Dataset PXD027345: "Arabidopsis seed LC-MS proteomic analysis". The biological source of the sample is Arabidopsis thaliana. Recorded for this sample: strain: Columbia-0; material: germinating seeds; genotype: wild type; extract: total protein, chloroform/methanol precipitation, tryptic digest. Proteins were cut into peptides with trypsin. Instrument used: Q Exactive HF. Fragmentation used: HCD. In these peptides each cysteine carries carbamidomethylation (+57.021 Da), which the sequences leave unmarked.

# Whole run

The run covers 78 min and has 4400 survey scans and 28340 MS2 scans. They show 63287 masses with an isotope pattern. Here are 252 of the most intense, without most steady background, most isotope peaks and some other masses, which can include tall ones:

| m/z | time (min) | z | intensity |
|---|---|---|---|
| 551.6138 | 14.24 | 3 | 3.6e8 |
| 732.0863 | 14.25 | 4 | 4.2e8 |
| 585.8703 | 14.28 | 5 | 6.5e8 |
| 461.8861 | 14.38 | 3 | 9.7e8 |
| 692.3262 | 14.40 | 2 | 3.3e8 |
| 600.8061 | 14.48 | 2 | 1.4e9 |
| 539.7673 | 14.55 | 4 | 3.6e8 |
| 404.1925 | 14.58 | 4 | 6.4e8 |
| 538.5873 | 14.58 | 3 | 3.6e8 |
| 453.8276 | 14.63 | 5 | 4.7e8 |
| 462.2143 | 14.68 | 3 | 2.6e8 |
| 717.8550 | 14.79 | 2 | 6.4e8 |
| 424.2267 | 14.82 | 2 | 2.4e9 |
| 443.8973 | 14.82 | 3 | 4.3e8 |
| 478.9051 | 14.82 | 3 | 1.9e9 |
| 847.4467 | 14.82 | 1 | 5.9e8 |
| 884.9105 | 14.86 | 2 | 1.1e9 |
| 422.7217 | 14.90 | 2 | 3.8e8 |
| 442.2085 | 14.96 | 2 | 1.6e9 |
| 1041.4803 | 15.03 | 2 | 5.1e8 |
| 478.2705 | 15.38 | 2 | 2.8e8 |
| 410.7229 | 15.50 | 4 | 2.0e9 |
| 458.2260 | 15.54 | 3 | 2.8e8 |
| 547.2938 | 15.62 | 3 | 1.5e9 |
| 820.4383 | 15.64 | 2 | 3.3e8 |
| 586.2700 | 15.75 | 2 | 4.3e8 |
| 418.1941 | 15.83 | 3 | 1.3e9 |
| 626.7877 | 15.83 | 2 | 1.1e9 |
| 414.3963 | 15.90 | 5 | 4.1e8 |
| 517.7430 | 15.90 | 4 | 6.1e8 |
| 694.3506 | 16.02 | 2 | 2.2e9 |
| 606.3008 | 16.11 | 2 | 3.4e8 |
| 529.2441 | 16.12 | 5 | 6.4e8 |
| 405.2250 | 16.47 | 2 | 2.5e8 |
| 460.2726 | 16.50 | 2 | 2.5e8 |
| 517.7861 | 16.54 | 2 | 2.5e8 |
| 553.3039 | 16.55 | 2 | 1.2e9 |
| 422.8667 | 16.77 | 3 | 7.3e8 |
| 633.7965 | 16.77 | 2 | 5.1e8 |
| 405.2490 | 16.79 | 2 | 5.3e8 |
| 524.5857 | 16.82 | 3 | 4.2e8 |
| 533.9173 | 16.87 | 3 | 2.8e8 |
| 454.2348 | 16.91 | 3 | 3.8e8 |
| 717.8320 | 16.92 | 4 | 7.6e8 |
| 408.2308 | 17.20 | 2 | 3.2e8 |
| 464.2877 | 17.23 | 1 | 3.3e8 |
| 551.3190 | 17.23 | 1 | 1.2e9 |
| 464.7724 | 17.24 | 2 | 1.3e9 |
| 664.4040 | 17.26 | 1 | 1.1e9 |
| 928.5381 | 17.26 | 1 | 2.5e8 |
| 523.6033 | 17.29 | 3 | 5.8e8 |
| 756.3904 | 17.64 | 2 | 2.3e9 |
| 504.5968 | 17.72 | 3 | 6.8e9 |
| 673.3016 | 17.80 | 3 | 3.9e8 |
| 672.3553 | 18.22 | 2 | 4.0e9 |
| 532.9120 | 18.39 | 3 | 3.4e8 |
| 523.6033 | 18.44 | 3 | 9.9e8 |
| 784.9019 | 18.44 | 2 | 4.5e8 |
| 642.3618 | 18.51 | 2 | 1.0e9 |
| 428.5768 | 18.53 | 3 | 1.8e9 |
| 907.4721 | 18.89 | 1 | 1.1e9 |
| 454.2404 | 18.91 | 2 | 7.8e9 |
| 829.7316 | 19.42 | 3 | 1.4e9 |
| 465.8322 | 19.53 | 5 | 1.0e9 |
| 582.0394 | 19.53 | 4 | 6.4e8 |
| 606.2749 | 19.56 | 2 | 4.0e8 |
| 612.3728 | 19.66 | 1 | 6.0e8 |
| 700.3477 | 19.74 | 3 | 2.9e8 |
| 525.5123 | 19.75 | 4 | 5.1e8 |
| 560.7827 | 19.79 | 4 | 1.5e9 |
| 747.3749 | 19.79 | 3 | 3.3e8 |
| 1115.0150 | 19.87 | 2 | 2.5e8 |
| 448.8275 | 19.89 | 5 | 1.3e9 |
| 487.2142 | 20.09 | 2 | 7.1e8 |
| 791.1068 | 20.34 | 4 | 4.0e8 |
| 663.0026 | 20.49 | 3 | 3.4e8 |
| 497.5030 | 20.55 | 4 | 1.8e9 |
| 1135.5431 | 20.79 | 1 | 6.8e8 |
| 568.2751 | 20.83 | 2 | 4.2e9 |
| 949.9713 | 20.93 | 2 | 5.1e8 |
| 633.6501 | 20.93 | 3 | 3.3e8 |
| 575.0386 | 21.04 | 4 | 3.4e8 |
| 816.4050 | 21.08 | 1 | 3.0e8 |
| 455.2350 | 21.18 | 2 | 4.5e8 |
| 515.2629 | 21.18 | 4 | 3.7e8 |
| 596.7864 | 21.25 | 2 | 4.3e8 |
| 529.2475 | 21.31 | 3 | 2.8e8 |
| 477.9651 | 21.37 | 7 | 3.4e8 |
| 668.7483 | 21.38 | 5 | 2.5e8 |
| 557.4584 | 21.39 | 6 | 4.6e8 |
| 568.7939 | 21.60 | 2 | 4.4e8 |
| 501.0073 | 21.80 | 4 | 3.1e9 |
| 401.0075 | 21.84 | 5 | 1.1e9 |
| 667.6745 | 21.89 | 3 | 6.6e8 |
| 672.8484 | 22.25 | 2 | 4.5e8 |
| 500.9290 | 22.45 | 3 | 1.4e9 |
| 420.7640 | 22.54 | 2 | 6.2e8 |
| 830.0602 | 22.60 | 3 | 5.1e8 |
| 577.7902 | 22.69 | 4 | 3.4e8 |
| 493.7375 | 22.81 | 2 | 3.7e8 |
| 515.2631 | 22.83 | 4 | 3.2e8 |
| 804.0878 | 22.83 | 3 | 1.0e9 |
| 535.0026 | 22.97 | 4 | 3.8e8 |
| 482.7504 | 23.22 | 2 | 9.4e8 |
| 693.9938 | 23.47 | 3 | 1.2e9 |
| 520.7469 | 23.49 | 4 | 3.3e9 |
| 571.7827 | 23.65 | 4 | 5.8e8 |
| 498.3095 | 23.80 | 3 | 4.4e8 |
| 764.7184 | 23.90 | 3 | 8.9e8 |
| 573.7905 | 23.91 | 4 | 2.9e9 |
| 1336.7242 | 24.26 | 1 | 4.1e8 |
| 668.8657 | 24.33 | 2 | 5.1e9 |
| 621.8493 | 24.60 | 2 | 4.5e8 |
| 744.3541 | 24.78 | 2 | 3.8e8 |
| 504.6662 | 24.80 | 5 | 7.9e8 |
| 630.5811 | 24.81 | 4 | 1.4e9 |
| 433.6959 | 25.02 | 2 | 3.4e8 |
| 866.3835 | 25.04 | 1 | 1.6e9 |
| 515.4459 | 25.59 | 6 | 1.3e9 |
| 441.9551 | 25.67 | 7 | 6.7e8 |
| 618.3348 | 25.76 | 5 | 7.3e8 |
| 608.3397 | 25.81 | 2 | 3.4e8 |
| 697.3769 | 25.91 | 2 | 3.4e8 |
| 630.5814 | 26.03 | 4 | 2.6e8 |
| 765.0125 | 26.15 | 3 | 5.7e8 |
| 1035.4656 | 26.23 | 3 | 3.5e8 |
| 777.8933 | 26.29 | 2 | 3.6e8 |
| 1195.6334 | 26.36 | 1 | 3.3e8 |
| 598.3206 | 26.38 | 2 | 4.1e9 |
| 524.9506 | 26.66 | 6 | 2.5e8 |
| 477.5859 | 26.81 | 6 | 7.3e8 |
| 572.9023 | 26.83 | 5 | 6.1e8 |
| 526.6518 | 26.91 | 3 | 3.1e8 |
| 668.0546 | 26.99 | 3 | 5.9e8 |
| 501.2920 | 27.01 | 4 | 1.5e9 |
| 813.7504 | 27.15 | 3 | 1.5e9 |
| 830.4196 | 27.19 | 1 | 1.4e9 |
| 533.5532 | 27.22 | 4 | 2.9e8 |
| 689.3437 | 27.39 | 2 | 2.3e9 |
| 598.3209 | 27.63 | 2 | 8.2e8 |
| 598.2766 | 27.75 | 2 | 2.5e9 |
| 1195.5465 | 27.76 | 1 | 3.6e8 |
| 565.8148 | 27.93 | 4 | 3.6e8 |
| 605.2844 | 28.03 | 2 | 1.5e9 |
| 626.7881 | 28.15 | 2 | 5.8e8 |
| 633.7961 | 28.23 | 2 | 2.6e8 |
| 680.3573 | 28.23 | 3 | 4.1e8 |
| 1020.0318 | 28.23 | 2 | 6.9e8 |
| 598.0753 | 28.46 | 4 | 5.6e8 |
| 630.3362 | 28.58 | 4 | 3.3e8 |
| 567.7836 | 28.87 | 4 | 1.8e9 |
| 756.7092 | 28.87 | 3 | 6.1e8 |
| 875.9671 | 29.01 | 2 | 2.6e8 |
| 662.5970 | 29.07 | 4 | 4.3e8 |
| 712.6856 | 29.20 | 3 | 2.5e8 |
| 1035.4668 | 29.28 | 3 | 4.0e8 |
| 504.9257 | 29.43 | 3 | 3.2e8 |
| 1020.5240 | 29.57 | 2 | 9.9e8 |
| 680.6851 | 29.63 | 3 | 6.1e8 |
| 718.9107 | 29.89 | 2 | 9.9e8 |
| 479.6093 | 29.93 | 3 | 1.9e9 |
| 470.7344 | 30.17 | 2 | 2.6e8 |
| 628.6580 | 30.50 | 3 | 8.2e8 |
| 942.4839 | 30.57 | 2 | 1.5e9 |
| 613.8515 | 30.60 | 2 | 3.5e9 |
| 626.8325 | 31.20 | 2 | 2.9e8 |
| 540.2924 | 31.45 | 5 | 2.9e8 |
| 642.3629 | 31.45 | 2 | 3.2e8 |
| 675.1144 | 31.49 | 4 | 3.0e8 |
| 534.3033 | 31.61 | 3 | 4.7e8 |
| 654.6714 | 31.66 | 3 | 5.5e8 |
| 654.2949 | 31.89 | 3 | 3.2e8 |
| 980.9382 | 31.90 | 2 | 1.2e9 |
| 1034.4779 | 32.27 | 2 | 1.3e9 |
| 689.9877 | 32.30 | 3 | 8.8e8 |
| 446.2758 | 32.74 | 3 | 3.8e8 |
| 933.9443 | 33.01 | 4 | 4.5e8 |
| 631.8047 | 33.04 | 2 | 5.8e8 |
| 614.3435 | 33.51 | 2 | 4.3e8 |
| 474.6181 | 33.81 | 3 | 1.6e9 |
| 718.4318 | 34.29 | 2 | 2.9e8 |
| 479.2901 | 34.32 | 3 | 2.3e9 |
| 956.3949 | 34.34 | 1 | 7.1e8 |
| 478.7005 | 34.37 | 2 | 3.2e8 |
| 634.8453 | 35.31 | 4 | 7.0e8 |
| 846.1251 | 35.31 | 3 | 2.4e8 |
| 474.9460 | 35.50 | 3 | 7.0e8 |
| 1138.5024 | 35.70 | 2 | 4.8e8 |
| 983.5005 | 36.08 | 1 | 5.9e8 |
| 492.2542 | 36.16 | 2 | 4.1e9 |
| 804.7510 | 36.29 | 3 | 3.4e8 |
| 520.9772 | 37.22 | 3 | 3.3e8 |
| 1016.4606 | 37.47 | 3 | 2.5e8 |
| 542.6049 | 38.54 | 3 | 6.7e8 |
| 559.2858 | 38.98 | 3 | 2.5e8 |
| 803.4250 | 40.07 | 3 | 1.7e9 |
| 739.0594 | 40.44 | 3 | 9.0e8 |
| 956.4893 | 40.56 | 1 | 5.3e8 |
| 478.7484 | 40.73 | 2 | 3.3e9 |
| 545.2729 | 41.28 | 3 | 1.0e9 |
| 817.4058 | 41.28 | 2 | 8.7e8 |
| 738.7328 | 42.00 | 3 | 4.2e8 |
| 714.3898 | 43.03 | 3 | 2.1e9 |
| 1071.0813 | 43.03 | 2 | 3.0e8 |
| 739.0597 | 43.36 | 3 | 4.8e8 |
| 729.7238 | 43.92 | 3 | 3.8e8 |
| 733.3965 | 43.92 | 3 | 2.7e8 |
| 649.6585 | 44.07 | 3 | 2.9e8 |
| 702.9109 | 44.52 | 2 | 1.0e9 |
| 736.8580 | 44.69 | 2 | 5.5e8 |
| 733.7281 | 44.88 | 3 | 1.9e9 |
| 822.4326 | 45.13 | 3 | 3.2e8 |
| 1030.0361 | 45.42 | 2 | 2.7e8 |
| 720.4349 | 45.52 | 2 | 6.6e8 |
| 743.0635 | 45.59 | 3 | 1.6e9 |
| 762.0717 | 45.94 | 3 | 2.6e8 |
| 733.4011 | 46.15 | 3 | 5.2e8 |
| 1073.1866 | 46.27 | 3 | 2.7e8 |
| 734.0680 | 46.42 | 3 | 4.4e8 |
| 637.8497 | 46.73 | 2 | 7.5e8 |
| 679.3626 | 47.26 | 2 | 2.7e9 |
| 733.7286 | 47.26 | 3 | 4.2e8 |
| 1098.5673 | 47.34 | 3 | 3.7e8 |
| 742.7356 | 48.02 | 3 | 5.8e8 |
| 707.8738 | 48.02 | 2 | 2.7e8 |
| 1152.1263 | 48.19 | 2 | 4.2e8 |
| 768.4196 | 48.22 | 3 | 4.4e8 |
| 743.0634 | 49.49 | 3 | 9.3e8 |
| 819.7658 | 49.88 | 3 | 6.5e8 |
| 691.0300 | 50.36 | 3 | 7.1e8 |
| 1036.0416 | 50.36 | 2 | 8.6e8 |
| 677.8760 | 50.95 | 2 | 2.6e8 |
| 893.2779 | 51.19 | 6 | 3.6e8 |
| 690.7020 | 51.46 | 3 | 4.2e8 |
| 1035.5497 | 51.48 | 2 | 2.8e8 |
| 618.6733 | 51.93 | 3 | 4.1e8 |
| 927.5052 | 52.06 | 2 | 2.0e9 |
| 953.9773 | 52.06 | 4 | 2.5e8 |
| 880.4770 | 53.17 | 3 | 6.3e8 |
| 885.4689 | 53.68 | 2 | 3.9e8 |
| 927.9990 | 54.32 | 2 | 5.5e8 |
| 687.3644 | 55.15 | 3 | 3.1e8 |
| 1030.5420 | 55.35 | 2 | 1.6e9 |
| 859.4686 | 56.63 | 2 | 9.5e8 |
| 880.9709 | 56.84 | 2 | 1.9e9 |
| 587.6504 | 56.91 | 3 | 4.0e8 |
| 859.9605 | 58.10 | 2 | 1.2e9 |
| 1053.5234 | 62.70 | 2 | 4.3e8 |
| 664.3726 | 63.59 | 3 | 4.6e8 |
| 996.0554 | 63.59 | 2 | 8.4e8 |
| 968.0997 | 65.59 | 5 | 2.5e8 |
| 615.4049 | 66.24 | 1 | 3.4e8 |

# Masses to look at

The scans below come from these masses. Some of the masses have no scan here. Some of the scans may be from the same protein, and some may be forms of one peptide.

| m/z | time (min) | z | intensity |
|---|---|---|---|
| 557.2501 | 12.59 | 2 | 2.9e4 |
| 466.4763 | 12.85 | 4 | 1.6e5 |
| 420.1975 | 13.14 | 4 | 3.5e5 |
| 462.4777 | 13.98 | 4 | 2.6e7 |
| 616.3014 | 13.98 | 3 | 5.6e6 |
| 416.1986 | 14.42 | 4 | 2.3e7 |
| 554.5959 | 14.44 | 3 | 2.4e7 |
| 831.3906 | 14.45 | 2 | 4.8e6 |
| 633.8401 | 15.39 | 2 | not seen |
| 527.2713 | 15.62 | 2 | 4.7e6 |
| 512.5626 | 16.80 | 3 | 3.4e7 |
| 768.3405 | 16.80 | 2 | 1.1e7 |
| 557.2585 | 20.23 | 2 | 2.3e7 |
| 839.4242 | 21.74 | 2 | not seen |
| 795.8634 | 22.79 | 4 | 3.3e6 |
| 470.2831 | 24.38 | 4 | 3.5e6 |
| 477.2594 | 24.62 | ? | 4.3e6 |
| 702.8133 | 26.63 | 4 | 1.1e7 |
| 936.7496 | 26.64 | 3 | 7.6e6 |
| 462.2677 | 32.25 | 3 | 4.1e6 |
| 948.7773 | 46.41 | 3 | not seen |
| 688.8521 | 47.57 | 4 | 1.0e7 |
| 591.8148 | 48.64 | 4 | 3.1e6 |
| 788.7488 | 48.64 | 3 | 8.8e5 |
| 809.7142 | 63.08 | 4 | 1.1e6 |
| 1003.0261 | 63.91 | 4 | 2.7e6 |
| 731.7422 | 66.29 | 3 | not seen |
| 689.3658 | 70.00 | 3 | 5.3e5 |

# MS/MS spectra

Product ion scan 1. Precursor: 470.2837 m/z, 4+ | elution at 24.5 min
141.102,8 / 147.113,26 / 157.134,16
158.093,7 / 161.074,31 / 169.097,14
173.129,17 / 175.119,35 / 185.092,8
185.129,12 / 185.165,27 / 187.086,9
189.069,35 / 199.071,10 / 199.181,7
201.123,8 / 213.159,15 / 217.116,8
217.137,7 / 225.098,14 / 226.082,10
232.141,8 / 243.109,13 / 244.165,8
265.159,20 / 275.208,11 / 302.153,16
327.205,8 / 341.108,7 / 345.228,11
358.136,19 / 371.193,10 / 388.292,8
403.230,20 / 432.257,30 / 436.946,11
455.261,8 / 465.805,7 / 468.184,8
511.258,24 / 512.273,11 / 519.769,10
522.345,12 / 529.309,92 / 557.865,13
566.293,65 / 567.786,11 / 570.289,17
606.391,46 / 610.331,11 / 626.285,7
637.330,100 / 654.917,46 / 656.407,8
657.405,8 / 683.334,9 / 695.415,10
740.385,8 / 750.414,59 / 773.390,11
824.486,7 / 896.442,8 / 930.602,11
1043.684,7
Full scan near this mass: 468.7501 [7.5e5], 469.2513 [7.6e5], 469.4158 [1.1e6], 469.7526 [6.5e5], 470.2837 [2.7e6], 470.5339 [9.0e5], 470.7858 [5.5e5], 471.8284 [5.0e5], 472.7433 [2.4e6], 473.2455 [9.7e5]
Annotation: 147.11 y1 +K, 275.21 y2 +K, 388.29 y3 +I, 930.60 y8, 465.81 y8(2+), 1043.68 y9 +L, 522.35 y9(2+), 557.87 y10(2+) +A, 606.39 y11(2+) +P, 654.92 y12(2+) +P, 436.95 y12(3+), 213.16 b2 +IV, 327.21 b3 +N, 455.26 b4 +Q, 570.29 b5 +D, 185.17 a2, 358.14 int. NQD
Leading candidate: IVNQDPPALSDKLVIKK
Match probability: 99%
Runners-up: -
Protein: Ureidoglycolate hydrolase (UAH, Q8VXY9)

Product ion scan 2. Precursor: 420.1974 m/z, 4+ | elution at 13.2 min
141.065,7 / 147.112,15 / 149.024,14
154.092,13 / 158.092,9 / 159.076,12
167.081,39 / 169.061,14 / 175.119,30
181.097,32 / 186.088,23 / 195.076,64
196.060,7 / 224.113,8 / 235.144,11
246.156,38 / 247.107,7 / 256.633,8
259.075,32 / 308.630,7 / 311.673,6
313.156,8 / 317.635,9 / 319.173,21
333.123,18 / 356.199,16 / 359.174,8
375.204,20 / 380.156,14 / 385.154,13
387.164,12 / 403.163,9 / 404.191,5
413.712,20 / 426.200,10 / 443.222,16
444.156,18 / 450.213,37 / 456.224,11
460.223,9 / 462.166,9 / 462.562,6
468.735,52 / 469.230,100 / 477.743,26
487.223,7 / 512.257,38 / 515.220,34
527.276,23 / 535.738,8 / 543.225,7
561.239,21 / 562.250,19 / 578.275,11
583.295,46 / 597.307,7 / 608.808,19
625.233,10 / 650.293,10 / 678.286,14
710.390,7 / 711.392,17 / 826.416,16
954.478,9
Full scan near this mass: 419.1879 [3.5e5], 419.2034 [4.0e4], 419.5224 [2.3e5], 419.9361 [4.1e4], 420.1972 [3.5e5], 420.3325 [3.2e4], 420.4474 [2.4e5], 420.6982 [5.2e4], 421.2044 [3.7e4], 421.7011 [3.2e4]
Annotation: 175.12 y1 +R, 246.16 y2 +A, 512.26 y4 +HE, 256.63 y4(2+), 583.30 y5 +A, 711.39 y6 +K, 356.20 y6(2+), 826.42 y7 +D, 413.71 y7(2+), 954.48 y8 +Q, 477.74 y8(2+), 527.28 y9(2+) +V, 608.81 y10(2+) +Y, 462.17 b4, 625.23 b5 +Y, 158.09 y1-NH3, 468.74 y8-H2O(2+), 469.23 y8-NH3(2+), 259.08 b2-H2O, 444.16 b4-H2O, 186.09 int. GQ, 333.12 int. M[Oxidation]GQ
Leading candidate: EM[Oxidation]GQYVQDKAHEAR
Match probability: 99%
Runners-up: -
Protein: Oleosin 20.3 kDa (OL2, Q42431)
Likely co-fragmented peptide: DRDQYQMSGR (3+, m/z 419.19): 319.17 y3, 387.16 b3, 450.21 y4, 515.22 b4, 578.28 y5, 678.29 b5

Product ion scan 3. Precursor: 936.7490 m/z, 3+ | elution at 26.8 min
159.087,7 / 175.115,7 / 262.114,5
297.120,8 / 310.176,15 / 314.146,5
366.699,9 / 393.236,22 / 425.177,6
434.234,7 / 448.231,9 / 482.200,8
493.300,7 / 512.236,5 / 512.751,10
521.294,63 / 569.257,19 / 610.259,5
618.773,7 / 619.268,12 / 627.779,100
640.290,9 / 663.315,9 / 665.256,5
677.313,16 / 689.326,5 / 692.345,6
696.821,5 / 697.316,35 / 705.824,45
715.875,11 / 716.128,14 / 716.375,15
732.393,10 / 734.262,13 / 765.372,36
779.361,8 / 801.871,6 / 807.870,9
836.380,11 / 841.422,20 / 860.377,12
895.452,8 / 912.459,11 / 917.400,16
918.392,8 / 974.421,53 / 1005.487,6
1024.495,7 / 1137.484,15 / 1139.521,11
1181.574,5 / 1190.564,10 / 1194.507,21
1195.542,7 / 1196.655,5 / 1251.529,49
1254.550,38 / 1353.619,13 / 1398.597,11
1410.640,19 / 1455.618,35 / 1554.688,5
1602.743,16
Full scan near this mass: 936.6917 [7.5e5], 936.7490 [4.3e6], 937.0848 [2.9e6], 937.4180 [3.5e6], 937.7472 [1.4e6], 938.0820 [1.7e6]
Annotation: 310.18 y2 +YK, 512.24 y4 +SD, 569.26 y5 +G, 640.29 y6 +A, 697.32 y7 +G, 860.38 y8 +Y, 917.40 y9 +G, 974.42 y10 +G, 1137.48 y11 +Y, 1194.51 y12 +G, 1251.53 y13 +G, 1398.60 y14 +F, 1455.62 y15 +G, 1554.69 y16 +V, 393.24 b3 +RVH, 521.29 b4 +Q, 732.39 b6 +PN, 366.70 b6(2+), 895.45 b7 +Y, 448.23 b7(2+), 1024.50 b8 +E, 512.75 b8(2+), 1139.52 b9 +D, 1254.55 b10 +D, 627.78 b10(2+), 1353.62 b11 +V, 677.31 b11(2+), 1410.64 b12 +G, 705.82 b12(2+), 779.36 b13(2+) +F, 807.87 b14(2+) +G, 836.38 b15(2+) +G, 618.77 b10-H2O(2+), 619.27 b10-NH3(2+), 696.82 b12-H2O(2+), 493.30 a4, 734.26 int. PNYEDD
Leading candidate: RVHQPNYEDDVGFGGYGGYGAGSDYK
Match probability: 99%
Runners-up: -
Protein: Oleosin 20.3 kDa (OL2, Q42431)

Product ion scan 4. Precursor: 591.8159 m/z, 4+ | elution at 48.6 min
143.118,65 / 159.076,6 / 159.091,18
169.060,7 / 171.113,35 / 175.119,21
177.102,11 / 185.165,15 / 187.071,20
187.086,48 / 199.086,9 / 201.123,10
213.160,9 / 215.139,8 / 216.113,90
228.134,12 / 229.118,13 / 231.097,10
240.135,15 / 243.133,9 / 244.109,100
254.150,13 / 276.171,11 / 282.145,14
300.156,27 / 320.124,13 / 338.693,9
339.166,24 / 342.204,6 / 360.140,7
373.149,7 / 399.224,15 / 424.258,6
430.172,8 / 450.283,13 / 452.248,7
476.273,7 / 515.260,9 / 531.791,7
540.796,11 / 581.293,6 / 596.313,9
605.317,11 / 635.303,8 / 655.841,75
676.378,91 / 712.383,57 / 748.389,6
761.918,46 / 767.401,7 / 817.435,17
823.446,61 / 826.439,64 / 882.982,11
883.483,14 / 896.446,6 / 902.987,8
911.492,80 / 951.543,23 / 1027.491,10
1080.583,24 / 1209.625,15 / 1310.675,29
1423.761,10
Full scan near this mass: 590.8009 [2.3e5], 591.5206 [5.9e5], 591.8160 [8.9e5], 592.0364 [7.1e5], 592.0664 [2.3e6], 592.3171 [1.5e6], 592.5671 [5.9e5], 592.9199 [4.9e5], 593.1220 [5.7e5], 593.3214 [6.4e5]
Annotation: 175.12 y1 +R, 450.28 y3 +FK, 676.38 y5 +PE, 338.69 y5(2+), 823.45 y6 +F, 951.54 y7 +K, 476.27 y7(2+), 1080.58 y8 +E, 540.80 y8(2+), 1209.63 y9 +E, 605.32 y9(2+), 1310.68 y10 +T, 655.84 y10(2+), 1423.76 y11 +I, 712.38 y11(2+), 761.92 y12(2+) +V, 826.44 y13(2+) +E, 882.98 y14(2+) +L, 911.49 y15(2+) +G, 244.11 b2 +GW, 373.15 b3 +E, 430.17 b4 +G, 531.79 y8-H2O(2+), 596.31 y9-H2O(2+), 817.44 y13-H2O(2+), 902.99 y15-NH3(2+), 216.11 a2, 143.12 int. GI-CO, 159.08 int. EG-CO, 169.06 int. EG-H2O, 171.11 int. GI, 185.17 int. VI-CO, 187.07 int. EG, 201.12 int. EV-CO, 213.16 int. VI, 215.14 int. IT, 228.13 int. GIG, 229.12 int. EV, 231.10 int. TE, 243.13 int. LE, 276.17 int. KF, 282.15 int. EGI-H2O, 300.16 int. EGI, 342.20 int. LEV, 360.14 int. TEE, 399.22 int. GLEV, 159.09 imm W, 883.48 y14(2+) M+1
Leading candidate: GWEGIGLEVITEEKFPEFKR
Match probability: 99%
Runners-up: -
Protein: Glutathione S-transferase U5 (GSTU5, P46421)

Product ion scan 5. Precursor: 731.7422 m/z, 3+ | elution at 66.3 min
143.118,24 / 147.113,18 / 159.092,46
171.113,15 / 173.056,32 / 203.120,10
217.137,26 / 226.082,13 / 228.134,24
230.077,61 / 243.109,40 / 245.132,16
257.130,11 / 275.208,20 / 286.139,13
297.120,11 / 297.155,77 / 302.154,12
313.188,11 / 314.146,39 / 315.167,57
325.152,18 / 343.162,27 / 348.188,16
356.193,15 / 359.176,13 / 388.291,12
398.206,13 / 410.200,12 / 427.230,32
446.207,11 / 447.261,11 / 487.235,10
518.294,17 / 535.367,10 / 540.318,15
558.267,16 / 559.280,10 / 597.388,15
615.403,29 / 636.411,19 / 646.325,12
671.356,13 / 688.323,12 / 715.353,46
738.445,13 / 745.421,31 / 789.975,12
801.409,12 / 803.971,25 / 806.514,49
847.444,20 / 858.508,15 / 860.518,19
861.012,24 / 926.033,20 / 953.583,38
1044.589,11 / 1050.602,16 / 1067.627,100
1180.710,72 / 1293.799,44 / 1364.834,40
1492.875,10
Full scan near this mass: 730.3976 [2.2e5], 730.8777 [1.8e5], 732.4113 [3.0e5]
Annotation: 147.11 y1 +K, 275.21 y2 +K, 388.29 y3 +L, 636.41 y5 +TF, 806.51 y7 +GL, 953.58 y8 +F, 1067.63 y9 +N, 1180.71 y10 +I, 1293.80 y11 +L, 1364.83 y12 +A, 803.97 y14(2+) +NQ, 860.52 y15(2+) +L, 926.03 y16(2+) +M, 173.06 b2 +GD, 230.08 b3 +G, 343.16 b4 +L, 1050.60 y9-NH3, 325.15 b4-H2O, 315.17 a4, 143.12 int. GL-CO, 171.11 int. GL, 217.14 int. LM-CO, 228.13 int. LN, 243.11 int. NQ, 245.13 int. LM, 286.14 int. DGL, 302.15 int. GLM, 313.19 int. QAL, 314.15 int. NQA, 356.19 int. LNQ, 359.18 int. MLN, 427.23 int. LNQA, 487.24 int. MLNQ, 861.01 y15(2+) M+1
Leading candidate: GDGLMLNQALINFGLTFLKK
Match probability: 99%
Runners-up: -
Protein: Serine--tRNA ligase, cytoplasmic (At5g27470, Q39230)

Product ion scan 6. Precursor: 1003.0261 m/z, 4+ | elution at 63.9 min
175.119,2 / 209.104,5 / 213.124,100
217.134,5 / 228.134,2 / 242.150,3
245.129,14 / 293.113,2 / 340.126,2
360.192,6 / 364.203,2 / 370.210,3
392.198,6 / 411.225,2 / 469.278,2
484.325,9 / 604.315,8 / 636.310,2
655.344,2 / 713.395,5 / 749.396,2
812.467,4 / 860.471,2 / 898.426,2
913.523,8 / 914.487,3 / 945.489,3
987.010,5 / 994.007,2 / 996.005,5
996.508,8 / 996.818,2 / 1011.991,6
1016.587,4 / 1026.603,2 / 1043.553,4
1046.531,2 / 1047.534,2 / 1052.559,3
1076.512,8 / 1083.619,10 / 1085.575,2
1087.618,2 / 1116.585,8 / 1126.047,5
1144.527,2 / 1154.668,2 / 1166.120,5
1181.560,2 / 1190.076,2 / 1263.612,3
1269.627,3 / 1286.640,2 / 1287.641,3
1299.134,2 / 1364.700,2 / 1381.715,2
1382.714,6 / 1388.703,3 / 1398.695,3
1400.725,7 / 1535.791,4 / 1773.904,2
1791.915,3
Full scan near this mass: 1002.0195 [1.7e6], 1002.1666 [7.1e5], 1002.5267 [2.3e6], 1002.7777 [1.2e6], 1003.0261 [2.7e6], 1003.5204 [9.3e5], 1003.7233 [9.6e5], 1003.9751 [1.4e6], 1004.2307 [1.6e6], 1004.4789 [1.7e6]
Annotation: 175.12 y1 +R, 484.33 y4 +PVL, 713.40 y6 +ND, 812.47 y7 +V, 913.52 y8 +T, 1026.60 y9 +L, 1083.62 y10 +G, 1154.67 y11 +A, 636.31 b6, 749.40 b7 +I, 945.49 b18(2+), 996.01 b19(2+) +T, 1052.56 b20(2+) +I, 1116.59 b21(2+) +Q, 1166.12 b22(2+) +V, 987.01 b19-H2O(2+), 1043.55 b20-H2O(2+), 242.15 int. AGL, 996.51 b19(2+) M+1
Leading candidate: VGHDNLIGEIIRLEGDSATIQVYEETAGLTVNDPVLR with an M+2 precursor
Match probability: 90%
Runners-up: -
Protein: V-type proton ATPase catalytic subunit A (VHA-A, O23654)

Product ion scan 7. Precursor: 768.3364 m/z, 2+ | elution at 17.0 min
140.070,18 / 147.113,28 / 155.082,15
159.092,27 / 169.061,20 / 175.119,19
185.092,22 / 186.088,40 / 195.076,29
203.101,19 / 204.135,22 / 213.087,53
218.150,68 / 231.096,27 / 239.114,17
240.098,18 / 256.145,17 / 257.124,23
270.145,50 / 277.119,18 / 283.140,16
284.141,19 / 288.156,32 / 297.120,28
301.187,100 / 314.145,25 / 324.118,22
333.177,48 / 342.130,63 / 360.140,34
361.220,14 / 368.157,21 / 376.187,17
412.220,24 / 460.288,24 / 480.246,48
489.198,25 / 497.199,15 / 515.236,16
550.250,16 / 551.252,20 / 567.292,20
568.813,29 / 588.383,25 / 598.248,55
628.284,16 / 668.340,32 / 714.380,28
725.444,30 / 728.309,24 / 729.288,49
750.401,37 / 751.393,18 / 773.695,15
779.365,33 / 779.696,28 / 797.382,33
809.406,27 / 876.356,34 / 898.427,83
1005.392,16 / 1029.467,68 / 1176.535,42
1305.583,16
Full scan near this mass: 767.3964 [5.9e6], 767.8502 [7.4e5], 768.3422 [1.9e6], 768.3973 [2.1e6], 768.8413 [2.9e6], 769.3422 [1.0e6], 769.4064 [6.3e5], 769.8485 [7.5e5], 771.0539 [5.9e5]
Annotation: 147.11 y1 +K, 204.14 y2 +G, 301.19 y3 +P, 567.29 y5 +HE, 668.34 y6 +T, 797.38 y7 +E, 898.43 y8 +T, 1029.47 y9 +M, 515.24 y9(2+), 1176.54 y10 +F, 1305.58 y11 +E, 231.10 b2 +ET, 360.14 b3 +E, 412.22 y4-H2O, 779.37 y7-H2O, 213.09 b2-H2O, 342.13 b3-H2O, 489.20 b4-H2O, 203.10 a2, 368.16 int. ETH, 497.20 int. ETHE
Leading candidate: ETEFMTETHEPGK
Match probability: 99%
Runners-up: -
Protein: Oleosin 20.3 kDa (OL2, Q42431)

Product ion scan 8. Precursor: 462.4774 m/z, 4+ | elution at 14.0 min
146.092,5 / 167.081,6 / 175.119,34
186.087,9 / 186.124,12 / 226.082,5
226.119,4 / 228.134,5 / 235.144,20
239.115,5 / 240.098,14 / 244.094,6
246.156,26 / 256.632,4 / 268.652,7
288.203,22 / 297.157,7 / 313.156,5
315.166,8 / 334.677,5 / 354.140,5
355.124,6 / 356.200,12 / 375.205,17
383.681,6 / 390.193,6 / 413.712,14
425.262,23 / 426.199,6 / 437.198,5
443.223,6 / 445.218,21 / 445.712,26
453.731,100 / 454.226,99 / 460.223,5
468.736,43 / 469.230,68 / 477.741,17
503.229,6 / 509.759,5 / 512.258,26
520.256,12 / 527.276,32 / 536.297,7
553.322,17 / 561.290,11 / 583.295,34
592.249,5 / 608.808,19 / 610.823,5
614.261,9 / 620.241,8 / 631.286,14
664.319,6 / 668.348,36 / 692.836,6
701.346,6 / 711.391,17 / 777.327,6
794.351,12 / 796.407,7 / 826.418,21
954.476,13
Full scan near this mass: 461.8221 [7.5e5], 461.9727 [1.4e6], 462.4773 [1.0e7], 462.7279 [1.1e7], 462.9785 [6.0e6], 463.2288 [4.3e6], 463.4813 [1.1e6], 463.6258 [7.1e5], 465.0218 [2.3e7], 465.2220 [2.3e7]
Against scan 2, the neutral mass is about 169.12 Da heavier. The peaks in common include that scan's y6, y6(2+), y7, y7(2+), y8, y8(2+), y9(2+) and y10(2+). Moved by the same mass: that scan's b4 to 631.29 (b6 here), b5 to 794.35 (b7 here).
Annotation: 175.12 y1 +R, 246.16 y2 +A, 512.26 y4 +HE, 256.63 y4(2+), 583.30 y5 +A, 711.39 y6 +K, 356.20 y6(2+), 826.42 y7 +D, 413.71 y7(2+), 954.48 y8 +Q, 477.74 y8(2+), 527.28 y9(2+) +V, 608.81 y10(2+) +Y, 701.35 y12(2+) +GQ, 186.12 b2 +GK, 315.17 b3 +E, 503.23 b5 +MG, 631.29 b6 +Q, 794.35 b7 +Y, 468.74 y8-H2O(2+), 469.23 y8-NH3(2+), 664.32 y11-NH3(2+), 692.84 y12-NH3(2+), 297.16 b3-H2O, 614.26 b6-NH3, 777.33 b7-NH3, 186.09 int. GQ, 228.13 int. VQ, 244.09 int. QD, 443.22 int. QDKA
Leading candidate: GKEMGQYVQDKAHEAR
Match probability: 99%
Runners-up: -
Protein: Oleosin 20.3 kDa (OL2, Q42431)

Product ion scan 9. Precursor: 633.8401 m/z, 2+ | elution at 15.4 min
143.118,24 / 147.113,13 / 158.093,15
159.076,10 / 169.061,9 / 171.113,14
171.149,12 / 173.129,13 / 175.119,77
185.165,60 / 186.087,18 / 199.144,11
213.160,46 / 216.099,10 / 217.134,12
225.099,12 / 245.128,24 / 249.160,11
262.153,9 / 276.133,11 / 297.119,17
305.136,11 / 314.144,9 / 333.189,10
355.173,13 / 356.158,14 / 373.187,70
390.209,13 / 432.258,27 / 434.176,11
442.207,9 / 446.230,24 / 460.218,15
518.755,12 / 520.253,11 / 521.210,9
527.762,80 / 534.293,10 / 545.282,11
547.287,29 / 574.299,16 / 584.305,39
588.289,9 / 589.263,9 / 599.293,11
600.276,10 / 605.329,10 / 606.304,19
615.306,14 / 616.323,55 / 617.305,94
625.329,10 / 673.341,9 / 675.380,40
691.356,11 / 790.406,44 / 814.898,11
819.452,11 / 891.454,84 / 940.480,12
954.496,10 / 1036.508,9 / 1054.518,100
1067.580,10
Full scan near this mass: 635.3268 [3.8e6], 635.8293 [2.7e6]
Annotation: 175.12 y1 +R, 333.19 y3 +SA, 432.26 y4 +V, 547.29 y5 +D, 675.38 y6 +K, 790.41 y7 +D, 891.45 y8 +T, 446.23 y8(2+), 1054.52 y9 +Y, 527.76 y9(2+), 584.31 y10(2+) +L, 213.16 b2 +VL, 158.09 y1-NH3, 1036.51 y9-H2O, 518.76 y9-H2O(2+), 185.17 a2, 625.33 precursor-NH3(2+), 159.08 int. SA
Leading candidate: VLYTDKDVSAR
Match probability: 99%
Runners-up: -
Protein: Ureidoglycolate hydrolase (UAH, Q8VXY9)

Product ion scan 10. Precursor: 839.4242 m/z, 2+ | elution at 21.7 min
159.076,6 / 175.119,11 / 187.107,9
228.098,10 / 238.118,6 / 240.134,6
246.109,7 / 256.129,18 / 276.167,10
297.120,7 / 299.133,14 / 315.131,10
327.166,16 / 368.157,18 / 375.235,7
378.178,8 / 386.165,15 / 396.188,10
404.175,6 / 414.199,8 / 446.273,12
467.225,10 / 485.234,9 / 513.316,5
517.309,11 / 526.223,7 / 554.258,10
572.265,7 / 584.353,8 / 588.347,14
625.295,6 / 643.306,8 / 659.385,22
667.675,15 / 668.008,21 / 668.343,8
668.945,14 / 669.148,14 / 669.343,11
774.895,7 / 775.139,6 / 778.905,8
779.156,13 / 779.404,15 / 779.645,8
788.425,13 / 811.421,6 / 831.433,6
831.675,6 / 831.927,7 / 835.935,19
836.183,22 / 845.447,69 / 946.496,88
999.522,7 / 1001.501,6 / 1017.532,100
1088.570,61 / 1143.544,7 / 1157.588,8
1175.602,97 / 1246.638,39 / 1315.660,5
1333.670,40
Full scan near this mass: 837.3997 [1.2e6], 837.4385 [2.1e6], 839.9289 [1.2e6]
Annotation: 175.12 y1 +R, 276.17 y2 +T, 375.24 y3 +V, 446.27 y4 +A, 517.31 y5 +A, 588.35 y6 +A, 659.39 y7 +A, 788.43 y8 +E, 845.45 y9 +G, 946.50 y10 +T, 1017.53 y11 +A, 1088.57 y12 +A, 1175.60 y13 +S, 1246.64 y14 +A, 1333.67 y15 +S, 187.11 b2 +VS, 999.52 y11-H2O, 1157.59 y13-H2O, 1315.66 y15-H2O, 256.13 b3-H2O, 327.17 b4-H2O, 414.20 b5-H2O, 485.23 b6-H2O, 572.27 b7-H2O, 643.31 b8-H2O, 159.08 int. SA, 228.10 int. SSA-H2O, 246.11 int. SSA
Leading candidate: VSSASASAATGEAAAAVTR
Match probability: 99%
Runners-up: -
Protein: UPF0540 protein At1g62060 (At1g62060, O04573)

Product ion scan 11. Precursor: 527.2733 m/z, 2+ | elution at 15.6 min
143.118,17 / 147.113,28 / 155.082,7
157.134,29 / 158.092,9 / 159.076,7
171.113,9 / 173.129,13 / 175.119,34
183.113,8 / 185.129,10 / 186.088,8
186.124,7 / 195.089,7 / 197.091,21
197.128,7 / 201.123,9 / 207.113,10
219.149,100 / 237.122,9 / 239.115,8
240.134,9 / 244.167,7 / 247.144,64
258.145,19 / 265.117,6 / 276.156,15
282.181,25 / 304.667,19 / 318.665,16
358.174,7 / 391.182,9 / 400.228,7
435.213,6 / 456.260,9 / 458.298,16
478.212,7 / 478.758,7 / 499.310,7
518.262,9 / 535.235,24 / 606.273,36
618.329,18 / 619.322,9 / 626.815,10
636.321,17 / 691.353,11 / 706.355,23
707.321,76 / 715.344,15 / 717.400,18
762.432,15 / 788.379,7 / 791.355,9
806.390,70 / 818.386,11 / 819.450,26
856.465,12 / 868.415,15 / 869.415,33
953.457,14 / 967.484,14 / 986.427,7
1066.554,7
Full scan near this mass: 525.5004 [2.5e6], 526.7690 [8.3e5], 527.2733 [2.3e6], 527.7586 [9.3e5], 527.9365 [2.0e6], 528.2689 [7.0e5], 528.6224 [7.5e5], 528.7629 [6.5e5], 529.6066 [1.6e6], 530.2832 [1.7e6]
Annotation: 147.11 y1 +K, 276.16 y2 +E, 391.18 y3 +D, 478.21 y4 +S, 535.24 y5 +G, 606.27 y6 +A, 707.32 y7 +T, 806.39 y8 +V, 953.46 y9 +F, 247.14 b2 +VF, 258.15 y2-H2O, 788.38 y8-H2O, 219.15 a2, 173.13 int. VT-CO, 183.11 int. VT-H2O, 201.12 int. VT
Leading candidate: VFVTAGSDEK with an M+1 precursor
Match probability: 90%
Runners-up: -

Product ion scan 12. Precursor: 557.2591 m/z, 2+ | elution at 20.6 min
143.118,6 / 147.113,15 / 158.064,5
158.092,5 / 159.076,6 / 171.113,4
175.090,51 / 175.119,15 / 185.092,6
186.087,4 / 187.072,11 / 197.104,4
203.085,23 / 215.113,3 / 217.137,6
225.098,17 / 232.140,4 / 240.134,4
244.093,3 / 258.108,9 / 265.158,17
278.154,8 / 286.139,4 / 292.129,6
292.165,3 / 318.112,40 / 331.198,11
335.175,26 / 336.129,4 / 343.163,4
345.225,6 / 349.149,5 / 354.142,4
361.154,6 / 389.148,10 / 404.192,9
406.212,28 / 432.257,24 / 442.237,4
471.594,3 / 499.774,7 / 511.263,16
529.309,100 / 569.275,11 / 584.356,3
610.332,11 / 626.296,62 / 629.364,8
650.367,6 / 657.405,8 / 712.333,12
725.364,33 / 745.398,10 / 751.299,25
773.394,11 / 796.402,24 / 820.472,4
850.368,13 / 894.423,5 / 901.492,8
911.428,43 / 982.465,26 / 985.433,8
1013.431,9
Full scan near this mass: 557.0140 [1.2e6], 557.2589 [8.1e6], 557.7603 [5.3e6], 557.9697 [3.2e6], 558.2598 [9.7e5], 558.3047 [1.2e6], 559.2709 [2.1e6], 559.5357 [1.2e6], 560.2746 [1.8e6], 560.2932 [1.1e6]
Annotation: 147.11 y1 +K, 278.15 y2 +M, 335.18 y3 +G, 406.21 y4 +A, 569.28 y5 +Y, 626.30 y6 +G, 725.36 y7 +V, 796.40 y8 +A, 911.43 y9 +D, 982.47 y10 +A, 203.09 b2 +MA, 318.11 b3 +D, 389.15 b4 +A, 175.09 a2, 361.15 a4, 143.12 int. AV-CO, 159.08 int. AD-CO, 171.11 int. AV, 187.07 int. AD, 258.11 int. ADA, 286.14 int. DAV, 292.13 int. GYA, 343.16 int. DAVG, 349.15 int. GYAG
Leading candidate: MADAVGYAGMK
Match probability: 99%
Runners-up: -
Protein: Oleosin 20.3 kDa (OL2, Q42431)

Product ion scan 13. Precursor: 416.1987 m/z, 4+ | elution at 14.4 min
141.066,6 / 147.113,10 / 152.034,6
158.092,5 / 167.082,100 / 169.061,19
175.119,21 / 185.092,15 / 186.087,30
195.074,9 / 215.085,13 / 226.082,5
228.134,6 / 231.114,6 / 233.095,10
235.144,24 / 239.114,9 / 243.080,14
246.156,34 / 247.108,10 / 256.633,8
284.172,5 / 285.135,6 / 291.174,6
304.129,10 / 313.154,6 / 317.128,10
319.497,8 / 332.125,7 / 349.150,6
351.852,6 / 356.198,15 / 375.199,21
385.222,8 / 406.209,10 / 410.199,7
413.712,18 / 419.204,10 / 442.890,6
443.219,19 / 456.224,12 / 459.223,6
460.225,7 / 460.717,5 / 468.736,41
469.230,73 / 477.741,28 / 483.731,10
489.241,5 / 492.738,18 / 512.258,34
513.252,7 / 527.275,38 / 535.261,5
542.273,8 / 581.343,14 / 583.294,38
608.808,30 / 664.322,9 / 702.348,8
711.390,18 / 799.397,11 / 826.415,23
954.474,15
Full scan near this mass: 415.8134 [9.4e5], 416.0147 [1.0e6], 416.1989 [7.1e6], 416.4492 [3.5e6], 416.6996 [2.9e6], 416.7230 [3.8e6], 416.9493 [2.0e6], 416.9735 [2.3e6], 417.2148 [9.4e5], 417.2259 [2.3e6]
Compared with scan 2, the neutral mass is about 15.99 Da lighter. Recurring here: that scan's y6, y6(2+), y7, y7(2+), y8, y8(2+), y9(2+) and y10(2+).
Annotation: 175.12 y1 +R, 246.16 y2 +A, 375.20 y3 +E, 512.26 y4 +H, 256.63 y4(2+), 583.29 y5 +A, 711.39 y6 +K, 356.20 y6(2+), 826.42 y7 +D, 413.71 y7(2+), 954.47 y8 +Q, 477.74 y8(2+), 527.28 y9(2+) +V, 351.85 y9(3+), 608.81 y10(2+) +Y, 406.21 y10(3+), 158.09 y1-NH3, 468.74 y8-H2O(2+), 469.23 y8-NH3(2+), 664.32 y11-NH3(2+), 243.08 b2-H2O, 233.10 a2, 186.09 int. GQ, 228.13 int. VQ, 317.13 int. MGQ, 349.15 int. GQY
Leading candidate: EMGQYVQDKAHEAR
Match probability: 99%
Runners-up: -
Protein: Oleosin 20.3 kDa (OL2, Q42431)

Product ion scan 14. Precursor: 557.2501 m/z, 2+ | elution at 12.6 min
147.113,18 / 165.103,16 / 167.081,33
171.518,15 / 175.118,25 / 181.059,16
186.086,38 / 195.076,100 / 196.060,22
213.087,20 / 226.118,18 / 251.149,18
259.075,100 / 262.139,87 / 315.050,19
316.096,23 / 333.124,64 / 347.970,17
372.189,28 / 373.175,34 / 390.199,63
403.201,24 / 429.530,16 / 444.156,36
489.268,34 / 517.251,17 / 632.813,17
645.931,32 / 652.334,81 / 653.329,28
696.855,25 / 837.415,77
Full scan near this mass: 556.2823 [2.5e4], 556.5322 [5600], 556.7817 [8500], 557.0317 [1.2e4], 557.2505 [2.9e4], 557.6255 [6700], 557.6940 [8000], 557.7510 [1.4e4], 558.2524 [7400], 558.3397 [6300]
Compared with scan 2, the neutral mass is about 564.27 Da lighter. Shifted by that mass: that scan's y6 to 147.11 (y1 here), y7 to 262.14 (y2 here), y8 to 390.20 (y3 here).
Annotation: 147.11 y1 +K, 262.14 y2 +D, 390.20 y3 +Q, 489.27 y4 +V, 652.33 y5 +Y, 837.42 y7 +GQ, 372.19 y3-H2O, 373.18 y3-NH3, 213.09 b2-CH4SO, 259.08 b2-H2O, 316.10 b3-H2O, 444.16 b4-H2O, 186.09 int. GQ, 333.12 int. M[Oxidation]GQ
Leading candidate: EM[Oxidation]GQYVQDK
Match probability: 99%
Runners-up: -
Protein: Oleosin 20.3 kDa (OL2, Q42431)

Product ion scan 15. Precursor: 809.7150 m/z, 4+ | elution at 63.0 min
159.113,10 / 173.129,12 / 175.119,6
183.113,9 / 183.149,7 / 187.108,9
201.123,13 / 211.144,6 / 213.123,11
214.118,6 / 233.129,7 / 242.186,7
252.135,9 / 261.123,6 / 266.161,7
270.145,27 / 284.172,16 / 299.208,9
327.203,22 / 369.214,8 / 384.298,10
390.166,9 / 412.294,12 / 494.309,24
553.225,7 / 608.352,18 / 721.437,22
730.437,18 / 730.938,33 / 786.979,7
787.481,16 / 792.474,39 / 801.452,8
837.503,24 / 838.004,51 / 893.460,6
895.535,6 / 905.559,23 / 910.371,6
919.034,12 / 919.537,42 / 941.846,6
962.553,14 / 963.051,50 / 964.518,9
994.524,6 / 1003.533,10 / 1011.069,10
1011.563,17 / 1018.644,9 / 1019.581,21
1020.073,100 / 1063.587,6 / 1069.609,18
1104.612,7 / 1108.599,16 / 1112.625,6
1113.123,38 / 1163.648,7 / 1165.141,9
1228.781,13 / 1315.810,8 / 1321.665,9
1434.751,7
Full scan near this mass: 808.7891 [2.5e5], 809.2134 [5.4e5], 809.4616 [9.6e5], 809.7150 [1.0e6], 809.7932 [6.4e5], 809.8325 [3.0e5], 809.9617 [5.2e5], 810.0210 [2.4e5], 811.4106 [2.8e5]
Annotation: 284.17 y2 +HK, 494.31 y4 +PI, 608.35 y5 +N, 721.44 y6 +L, 792.47 y7 +A, 905.56 y8 +L, 1018.64 y9 +L, 1228.78 y11 +PL, 1315.81 y12 +S, 242.19 b2 +LK, 299.21 b3 +G, 412.29 b4 +I, 801.45 b7 +PYE, 964.52 b8 +Y, 1063.59 b9 +V, 1321.67 b11 +EE, 1434.75 b12 +I, 1003.53 b17(2+), 1108.60 b19(2+) +PL, 1165.14 b20(2+) +L, 266.16 y2-H2O, 994.52 b17-H2O(2+), 384.30 a4, 390.17 int. PYE
Leading candidate: LKGIPYEYVEEILENKSPLLLALNPIHK with an M+2 precursor
Match probability: 99%
Runners-up: -
Protein: Glutathione S-transferase U5 (GSTU5, P46421)

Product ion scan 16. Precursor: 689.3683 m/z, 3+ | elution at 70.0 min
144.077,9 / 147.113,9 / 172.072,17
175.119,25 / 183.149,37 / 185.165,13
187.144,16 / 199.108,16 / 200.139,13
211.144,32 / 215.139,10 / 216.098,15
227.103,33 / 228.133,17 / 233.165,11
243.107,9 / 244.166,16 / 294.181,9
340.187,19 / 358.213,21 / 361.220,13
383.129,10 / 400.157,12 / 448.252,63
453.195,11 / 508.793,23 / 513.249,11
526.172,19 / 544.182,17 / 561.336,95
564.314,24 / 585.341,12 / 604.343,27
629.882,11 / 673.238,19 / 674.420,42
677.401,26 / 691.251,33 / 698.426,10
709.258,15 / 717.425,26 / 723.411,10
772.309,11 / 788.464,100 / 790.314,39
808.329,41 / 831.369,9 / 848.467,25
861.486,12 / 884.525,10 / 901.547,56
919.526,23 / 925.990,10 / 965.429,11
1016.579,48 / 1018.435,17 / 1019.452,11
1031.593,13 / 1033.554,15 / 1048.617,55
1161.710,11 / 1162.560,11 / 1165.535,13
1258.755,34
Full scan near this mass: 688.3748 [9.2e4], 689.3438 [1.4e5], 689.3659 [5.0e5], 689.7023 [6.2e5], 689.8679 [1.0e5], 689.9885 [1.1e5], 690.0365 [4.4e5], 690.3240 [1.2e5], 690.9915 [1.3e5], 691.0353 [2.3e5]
Annotation: 175.12 y1 +R, 361.22 y3 +SV, 448.25 y4 +S, 561.34 y5 +I, 674.42 y6 +L, 788.46 y7 +N, 901.55 y8 +L, 1048.62 y9 +F, 1161.71 y10 +L, 1258.76 y11 +P, 629.88 y11(2+), 709.26 b7, 808.33 b8 +V, 1165.54 b11 +PLF, 884.53 y8-NH3, 1031.59 y9-NH3, 544.18 b6-H2O, 691.25 b7-H2O, 790.31 b8-H2O, 216.10 a3, 183.15 int. PL-CO, 200.14 int. LN-CO, 211.14 int. PL, 228.13 int. LN, 358.21 int. PLF, 585.34 int. PLFLN, 698.43 int. PLFLNL
Leading candidate: EGGCGTFVPLFLNLISSVR
Match probability: 99%
Runners-up: -
Protein: Classical AGP protein (At5g11680, Q9LYG2)
Likely co-fragmented peptide: TNENAMISTLAGR (2+, m/z 689.35): 604.34 y6, 717.43 y7, 848.47 y8, 1033.55 y10

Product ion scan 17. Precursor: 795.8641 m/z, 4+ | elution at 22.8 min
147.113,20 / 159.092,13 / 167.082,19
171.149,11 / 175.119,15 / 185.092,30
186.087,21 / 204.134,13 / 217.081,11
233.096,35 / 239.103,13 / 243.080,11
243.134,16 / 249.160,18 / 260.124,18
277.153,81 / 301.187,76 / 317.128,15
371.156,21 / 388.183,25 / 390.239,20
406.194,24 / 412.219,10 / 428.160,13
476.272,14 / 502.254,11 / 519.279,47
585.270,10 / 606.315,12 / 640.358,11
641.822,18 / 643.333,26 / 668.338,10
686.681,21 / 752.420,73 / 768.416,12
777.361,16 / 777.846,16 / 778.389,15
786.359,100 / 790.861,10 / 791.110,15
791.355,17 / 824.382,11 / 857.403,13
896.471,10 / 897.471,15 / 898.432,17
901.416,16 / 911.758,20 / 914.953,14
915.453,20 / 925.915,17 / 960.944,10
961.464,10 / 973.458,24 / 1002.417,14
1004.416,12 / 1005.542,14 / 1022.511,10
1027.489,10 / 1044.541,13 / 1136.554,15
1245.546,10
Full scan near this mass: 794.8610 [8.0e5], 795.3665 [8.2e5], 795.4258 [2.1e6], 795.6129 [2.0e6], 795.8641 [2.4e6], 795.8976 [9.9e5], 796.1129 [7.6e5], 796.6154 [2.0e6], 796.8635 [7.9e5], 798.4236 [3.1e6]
Annotation: 147.11 y1 +K, 204.13 y2 +G, 301.19 y3 +P, 668.34 y6 +THE, 898.43 y8 +TE, 824.38 y21(3+), 857.40 y22(3+) +V, 911.76 y23(3+) +Y, 973.46 y25(3+) +GQ, 412.22 y4-H2O, 243.08 b2-H2O, 428.16 b4-H2O, 233.10 a2, 790.86 precursor-H2O(4+), 791.11 precursor-NH3(4+), 317.13 int. MGQ, 791.36 precursor-NH3(4+) M+1
Leading candidate: EMGQYVQDKAHEARETEFMTETHEPGK with an M+2 precursor
Match probability: 85%
Runners-up: -
Protein: Oleosin 20.3 kDa (OL2, Q42431)

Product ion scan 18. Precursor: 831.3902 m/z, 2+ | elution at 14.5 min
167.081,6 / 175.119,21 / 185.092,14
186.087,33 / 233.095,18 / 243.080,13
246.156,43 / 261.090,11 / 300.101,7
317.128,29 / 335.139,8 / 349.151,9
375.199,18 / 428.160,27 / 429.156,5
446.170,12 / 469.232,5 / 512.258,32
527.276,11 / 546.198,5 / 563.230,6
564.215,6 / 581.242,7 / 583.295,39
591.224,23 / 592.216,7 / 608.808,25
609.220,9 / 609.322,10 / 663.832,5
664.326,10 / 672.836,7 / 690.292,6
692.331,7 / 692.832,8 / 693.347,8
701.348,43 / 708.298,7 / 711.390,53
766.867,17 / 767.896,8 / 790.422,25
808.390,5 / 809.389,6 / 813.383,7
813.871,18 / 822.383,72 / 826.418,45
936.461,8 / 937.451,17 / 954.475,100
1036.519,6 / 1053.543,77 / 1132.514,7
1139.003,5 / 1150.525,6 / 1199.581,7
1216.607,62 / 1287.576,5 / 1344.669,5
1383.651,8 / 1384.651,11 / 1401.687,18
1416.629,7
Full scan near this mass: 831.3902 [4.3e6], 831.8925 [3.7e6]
The same neutral mass as scan 13, at another charge and at about the same time. The peaks in common include that scan's y3, y4, y5, y6, y7, y8, y9(2+) and y10(2+).
Annotation: 175.12 y1 +R, 246.16 y2 +A, 375.20 y3 +E, 512.26 y4 +H, 583.30 y5 +A, 711.39 y6 +K, 826.42 y7 +D, 954.48 y8 +Q, 1053.54 y9 +V, 527.28 y9(2+), 1216.61 y10 +Y, 608.81 y10(2+), 1344.67 y11 +Q, 672.84 y11(2+), 1401.69 y12 +G, 701.35 y12(2+), 766.87 y13(2+) +M, 261.09 b2 +EM, 446.17 b4 +GQ, 708.30 b6 +YV, 1150.53 b10, 1287.58 b11 +H, 1416.63 b12 +E, 809.39 y7-NH3, 936.46 y8-H2O, 937.45 y8-NH3, 469.23 y8-NH3(2+), 1036.52 y9-NH3, 1199.58 y10-NH3, 663.83 y11-H2O(2+), 664.33 y11-NH3(2+), 1384.65 y12-NH3, 692.83 y12-NH3(2+), 243.08 b2-H2O, 300.10 b3-H2O, 428.16 b4-H2O, 591.22 b5-H2O, 690.29 b6-H2O, 1132.51 b10-H2O, 233.10 a2, 822.38 precursor-H2O(2+), 186.09 int. GQ, 317.13 int. MGQ, 349.15 int. GQY
Leading candidate: EMGQYVQDKAHEAR
Match probability: 99%
Runners-up: -
Protein: Oleosin 20.3 kDa (OL2, Q42431)

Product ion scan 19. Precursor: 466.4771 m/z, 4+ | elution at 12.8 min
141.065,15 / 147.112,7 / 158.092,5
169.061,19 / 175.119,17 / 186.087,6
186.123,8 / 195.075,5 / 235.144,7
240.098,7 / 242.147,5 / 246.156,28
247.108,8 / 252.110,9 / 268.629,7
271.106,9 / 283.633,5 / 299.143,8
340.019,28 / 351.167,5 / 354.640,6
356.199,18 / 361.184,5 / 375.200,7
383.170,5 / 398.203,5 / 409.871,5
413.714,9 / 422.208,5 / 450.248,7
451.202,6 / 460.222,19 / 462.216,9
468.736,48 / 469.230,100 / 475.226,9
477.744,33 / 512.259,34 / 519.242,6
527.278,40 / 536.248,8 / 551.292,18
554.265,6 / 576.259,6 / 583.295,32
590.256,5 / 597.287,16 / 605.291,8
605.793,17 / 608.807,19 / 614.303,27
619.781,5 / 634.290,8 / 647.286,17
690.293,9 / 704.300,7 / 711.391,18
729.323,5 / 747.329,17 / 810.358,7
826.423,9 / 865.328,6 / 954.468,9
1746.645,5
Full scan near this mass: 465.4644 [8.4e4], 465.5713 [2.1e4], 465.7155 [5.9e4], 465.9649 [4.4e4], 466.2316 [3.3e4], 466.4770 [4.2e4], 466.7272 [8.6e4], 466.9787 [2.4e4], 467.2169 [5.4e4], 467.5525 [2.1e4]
Against scan 8, this peptide measures about 16.00 Da heavier. Recurring here: scan 8's y6, y6(2+), y7, y7(2+), y8, y8(2+), y9(2+) and y10(2+). Shifted by that mass: that scan's b6 to 647.29, b7 to 810.36.
Annotation: 175.12 y1 +R, 246.16 y2 +A, 375.20 y3 +E, 512.26 y4 +H, 583.30 y5 +A, 711.39 y6 +K, 356.20 y6(2+), 826.42 y7 +D, 413.71 y7(2+), 954.47 y8 +Q, 477.74 y8(2+), 527.28 y9(2+) +V, 608.81 y10(2+) +Y, 186.12 b2 +GK, 647.29 b6, 810.36 b7 +Y, 519.24 b9(2+) +VQ, 158.09 y1-NH3, 283.63 y5-NH3(2+), 468.74 y8-H2O(2+), 469.23 y8-NH3(2+), 398.20 b4-CH4SO, 462.22 precursor-NH3(4+), 186.09 int. GQ
Leading candidate: GKEM[Oxidation]GQYVQDKAHEAR
Match probability: 99%
Runners-up: -
Protein: Oleosin 20.3 kDa (OL2, Q42431)

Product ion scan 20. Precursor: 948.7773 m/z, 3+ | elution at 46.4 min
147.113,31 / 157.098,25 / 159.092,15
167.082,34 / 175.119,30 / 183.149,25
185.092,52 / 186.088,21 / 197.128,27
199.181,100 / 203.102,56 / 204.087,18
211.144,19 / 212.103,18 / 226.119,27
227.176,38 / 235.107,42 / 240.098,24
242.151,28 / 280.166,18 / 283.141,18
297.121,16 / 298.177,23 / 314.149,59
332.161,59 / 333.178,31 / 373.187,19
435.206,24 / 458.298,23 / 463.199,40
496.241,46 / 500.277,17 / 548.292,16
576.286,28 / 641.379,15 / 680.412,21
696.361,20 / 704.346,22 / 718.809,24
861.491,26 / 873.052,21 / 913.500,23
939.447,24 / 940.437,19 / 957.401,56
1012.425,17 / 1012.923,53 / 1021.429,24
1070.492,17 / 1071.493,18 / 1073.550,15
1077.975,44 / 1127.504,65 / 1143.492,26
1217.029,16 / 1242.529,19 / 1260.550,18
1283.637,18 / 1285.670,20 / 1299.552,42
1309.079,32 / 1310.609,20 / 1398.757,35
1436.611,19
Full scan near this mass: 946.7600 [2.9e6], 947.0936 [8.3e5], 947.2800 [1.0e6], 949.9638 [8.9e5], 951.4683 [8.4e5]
Annotation: -
Leading candidate: no peptide assigned

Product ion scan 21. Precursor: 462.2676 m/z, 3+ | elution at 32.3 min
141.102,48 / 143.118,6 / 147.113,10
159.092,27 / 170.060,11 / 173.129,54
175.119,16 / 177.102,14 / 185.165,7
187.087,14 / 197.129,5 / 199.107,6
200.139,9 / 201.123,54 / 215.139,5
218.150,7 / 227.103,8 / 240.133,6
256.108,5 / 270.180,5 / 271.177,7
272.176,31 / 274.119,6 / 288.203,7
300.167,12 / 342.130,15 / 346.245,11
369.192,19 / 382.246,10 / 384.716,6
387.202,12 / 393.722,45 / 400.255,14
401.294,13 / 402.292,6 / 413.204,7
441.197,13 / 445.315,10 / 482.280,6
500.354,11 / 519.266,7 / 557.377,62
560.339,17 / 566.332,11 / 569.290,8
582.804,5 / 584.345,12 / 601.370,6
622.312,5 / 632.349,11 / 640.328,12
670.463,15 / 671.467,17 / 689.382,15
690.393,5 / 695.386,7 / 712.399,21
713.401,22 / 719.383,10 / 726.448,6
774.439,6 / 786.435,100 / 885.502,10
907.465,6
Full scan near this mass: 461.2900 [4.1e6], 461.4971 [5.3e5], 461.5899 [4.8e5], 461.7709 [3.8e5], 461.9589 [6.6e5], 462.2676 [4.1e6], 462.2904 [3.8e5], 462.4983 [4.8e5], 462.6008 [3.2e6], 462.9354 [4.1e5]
Annotation: 147.11 y1 +K, 218.15 y2 +A, 346.25 y3 +K, 445.32 y4 +V, 560.34 y5 +D, 689.38 y6 +E, 786.44 y7 +P, 393.72 y7(2+), 885.50 y8 +V, 300.17 b2 +LW, 387.20 b3 +S, 200.14 y2-H2O, 201.12 y2-NH3, 384.72 y7-H2O(2+), 369.19 b3-H2O, 482.28 b4-H2O, 272.18 a2, 197.13 int. VP, 199.11 int. PE-CO, 227.10 int. PE, 256.11 int. WS-H2O, 274.12 int. WS, 342.13 int. PED, 441.20 int. VPED, 569.29 int. PEDVK, 640.33 int. PEDVKA, 159.09 imm W
Leading candidate: LWSLVPEDVKAK
Match probability: 99%
Runners-up: -
Protein: Large ribosomal subunit protein uL15x (RPL27AC, P49637) (or a close relative)

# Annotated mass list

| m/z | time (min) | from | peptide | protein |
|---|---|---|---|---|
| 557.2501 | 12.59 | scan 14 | EM[Oxidation]GQYVQDK | OL2 |
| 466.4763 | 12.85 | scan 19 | GKEM[Oxidation]GQYVQDKAHEAR | OL2 |
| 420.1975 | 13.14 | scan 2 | EM[Oxidation]GQYVQDKAHEAR | OL2 |
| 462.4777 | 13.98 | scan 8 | GKEMGQYVQDKAHEAR | OL2 |
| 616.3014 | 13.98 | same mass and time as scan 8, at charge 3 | GKEMGQYVQDKAHEAR | OL2 |
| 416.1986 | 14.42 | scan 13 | EMGQYVQDKAHEAR | OL2 |
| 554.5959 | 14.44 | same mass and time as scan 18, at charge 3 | EMGQYVQDKAHEAR | OL2 |
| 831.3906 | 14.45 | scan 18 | EMGQYVQDKAHEAR | OL2 |
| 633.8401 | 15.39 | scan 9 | VLYTDKDVSAR | UAH |
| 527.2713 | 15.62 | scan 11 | VFVTAGSDEK with an M+1 precursor | - |
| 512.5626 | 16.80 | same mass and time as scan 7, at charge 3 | ETEFMTETHEPGK | OL2 |
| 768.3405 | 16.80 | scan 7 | ETEFMTETHEPGK | OL2 |
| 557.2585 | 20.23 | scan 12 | MADAVGYAGMK | OL2 |
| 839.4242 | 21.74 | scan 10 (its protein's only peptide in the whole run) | VSSASASAATGEAAAAVTR | At1g62060 (rests on one peptide) |
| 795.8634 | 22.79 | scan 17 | EMGQYVQDKAHEARETEFMTETHEPGK with an M+2 precursor | OL2 |
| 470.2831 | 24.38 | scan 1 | IVNQDPPALSDKLVIKK | UAH |
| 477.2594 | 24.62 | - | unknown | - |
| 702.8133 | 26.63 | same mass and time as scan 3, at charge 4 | RVHQPNYEDDVGFGGYGGYGAGSDYK | OL2 |
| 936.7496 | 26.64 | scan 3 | RVHQPNYEDDVGFGGYGGYGAGSDYK | OL2 |
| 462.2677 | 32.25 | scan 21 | LWSLVPEDVKAK | RPL27AC (or a close relative) |
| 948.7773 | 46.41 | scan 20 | unknown | - |
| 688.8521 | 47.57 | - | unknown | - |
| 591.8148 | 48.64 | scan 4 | GWEGIGLEVITEEKFPEFKR | GSTU5 |
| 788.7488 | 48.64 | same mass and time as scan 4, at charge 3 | GWEGIGLEVITEEKFPEFKR | GSTU5 |
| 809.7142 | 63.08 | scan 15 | LKGIPYEYVEEILENKSPLLLALNPIHK with an M+2 precursor | GSTU5 |
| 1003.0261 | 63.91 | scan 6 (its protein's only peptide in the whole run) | VGHDNLIGEIIRLEGDSATIQVYEETAGLTVNDPVLR with an M+2 precursor | VHA-A (rests on one peptide) |
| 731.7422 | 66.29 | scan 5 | GDGLMLNQALINFGLTFLKK | At5g27470 |
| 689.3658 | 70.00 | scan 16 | EGGCGTFVPLFLNLISSVR | Classical AGP protein (Q9LYG2) |

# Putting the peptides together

- Scans 1 and 9: 2 peptides of Ureidoglycolate hydrolase (UAH, Q8VXY9). These scans cover residues 87-97 and 387-403 of its 476 residues.
- Scans 2, 3, 7, 8, 12, 13, 14, 17, 18 and 19: 7 peptides of Oleosin 20.3 kDa (OL2, Q42431). These scans cover residues 18-43 and 147-186 of its 191 residues.
- Scans 4 and 15: 2 peptides of Glutathione S-transferase U5 (GSTU5, P46421). These scans cover residues 27-54 and 170-189 of its 224 residues.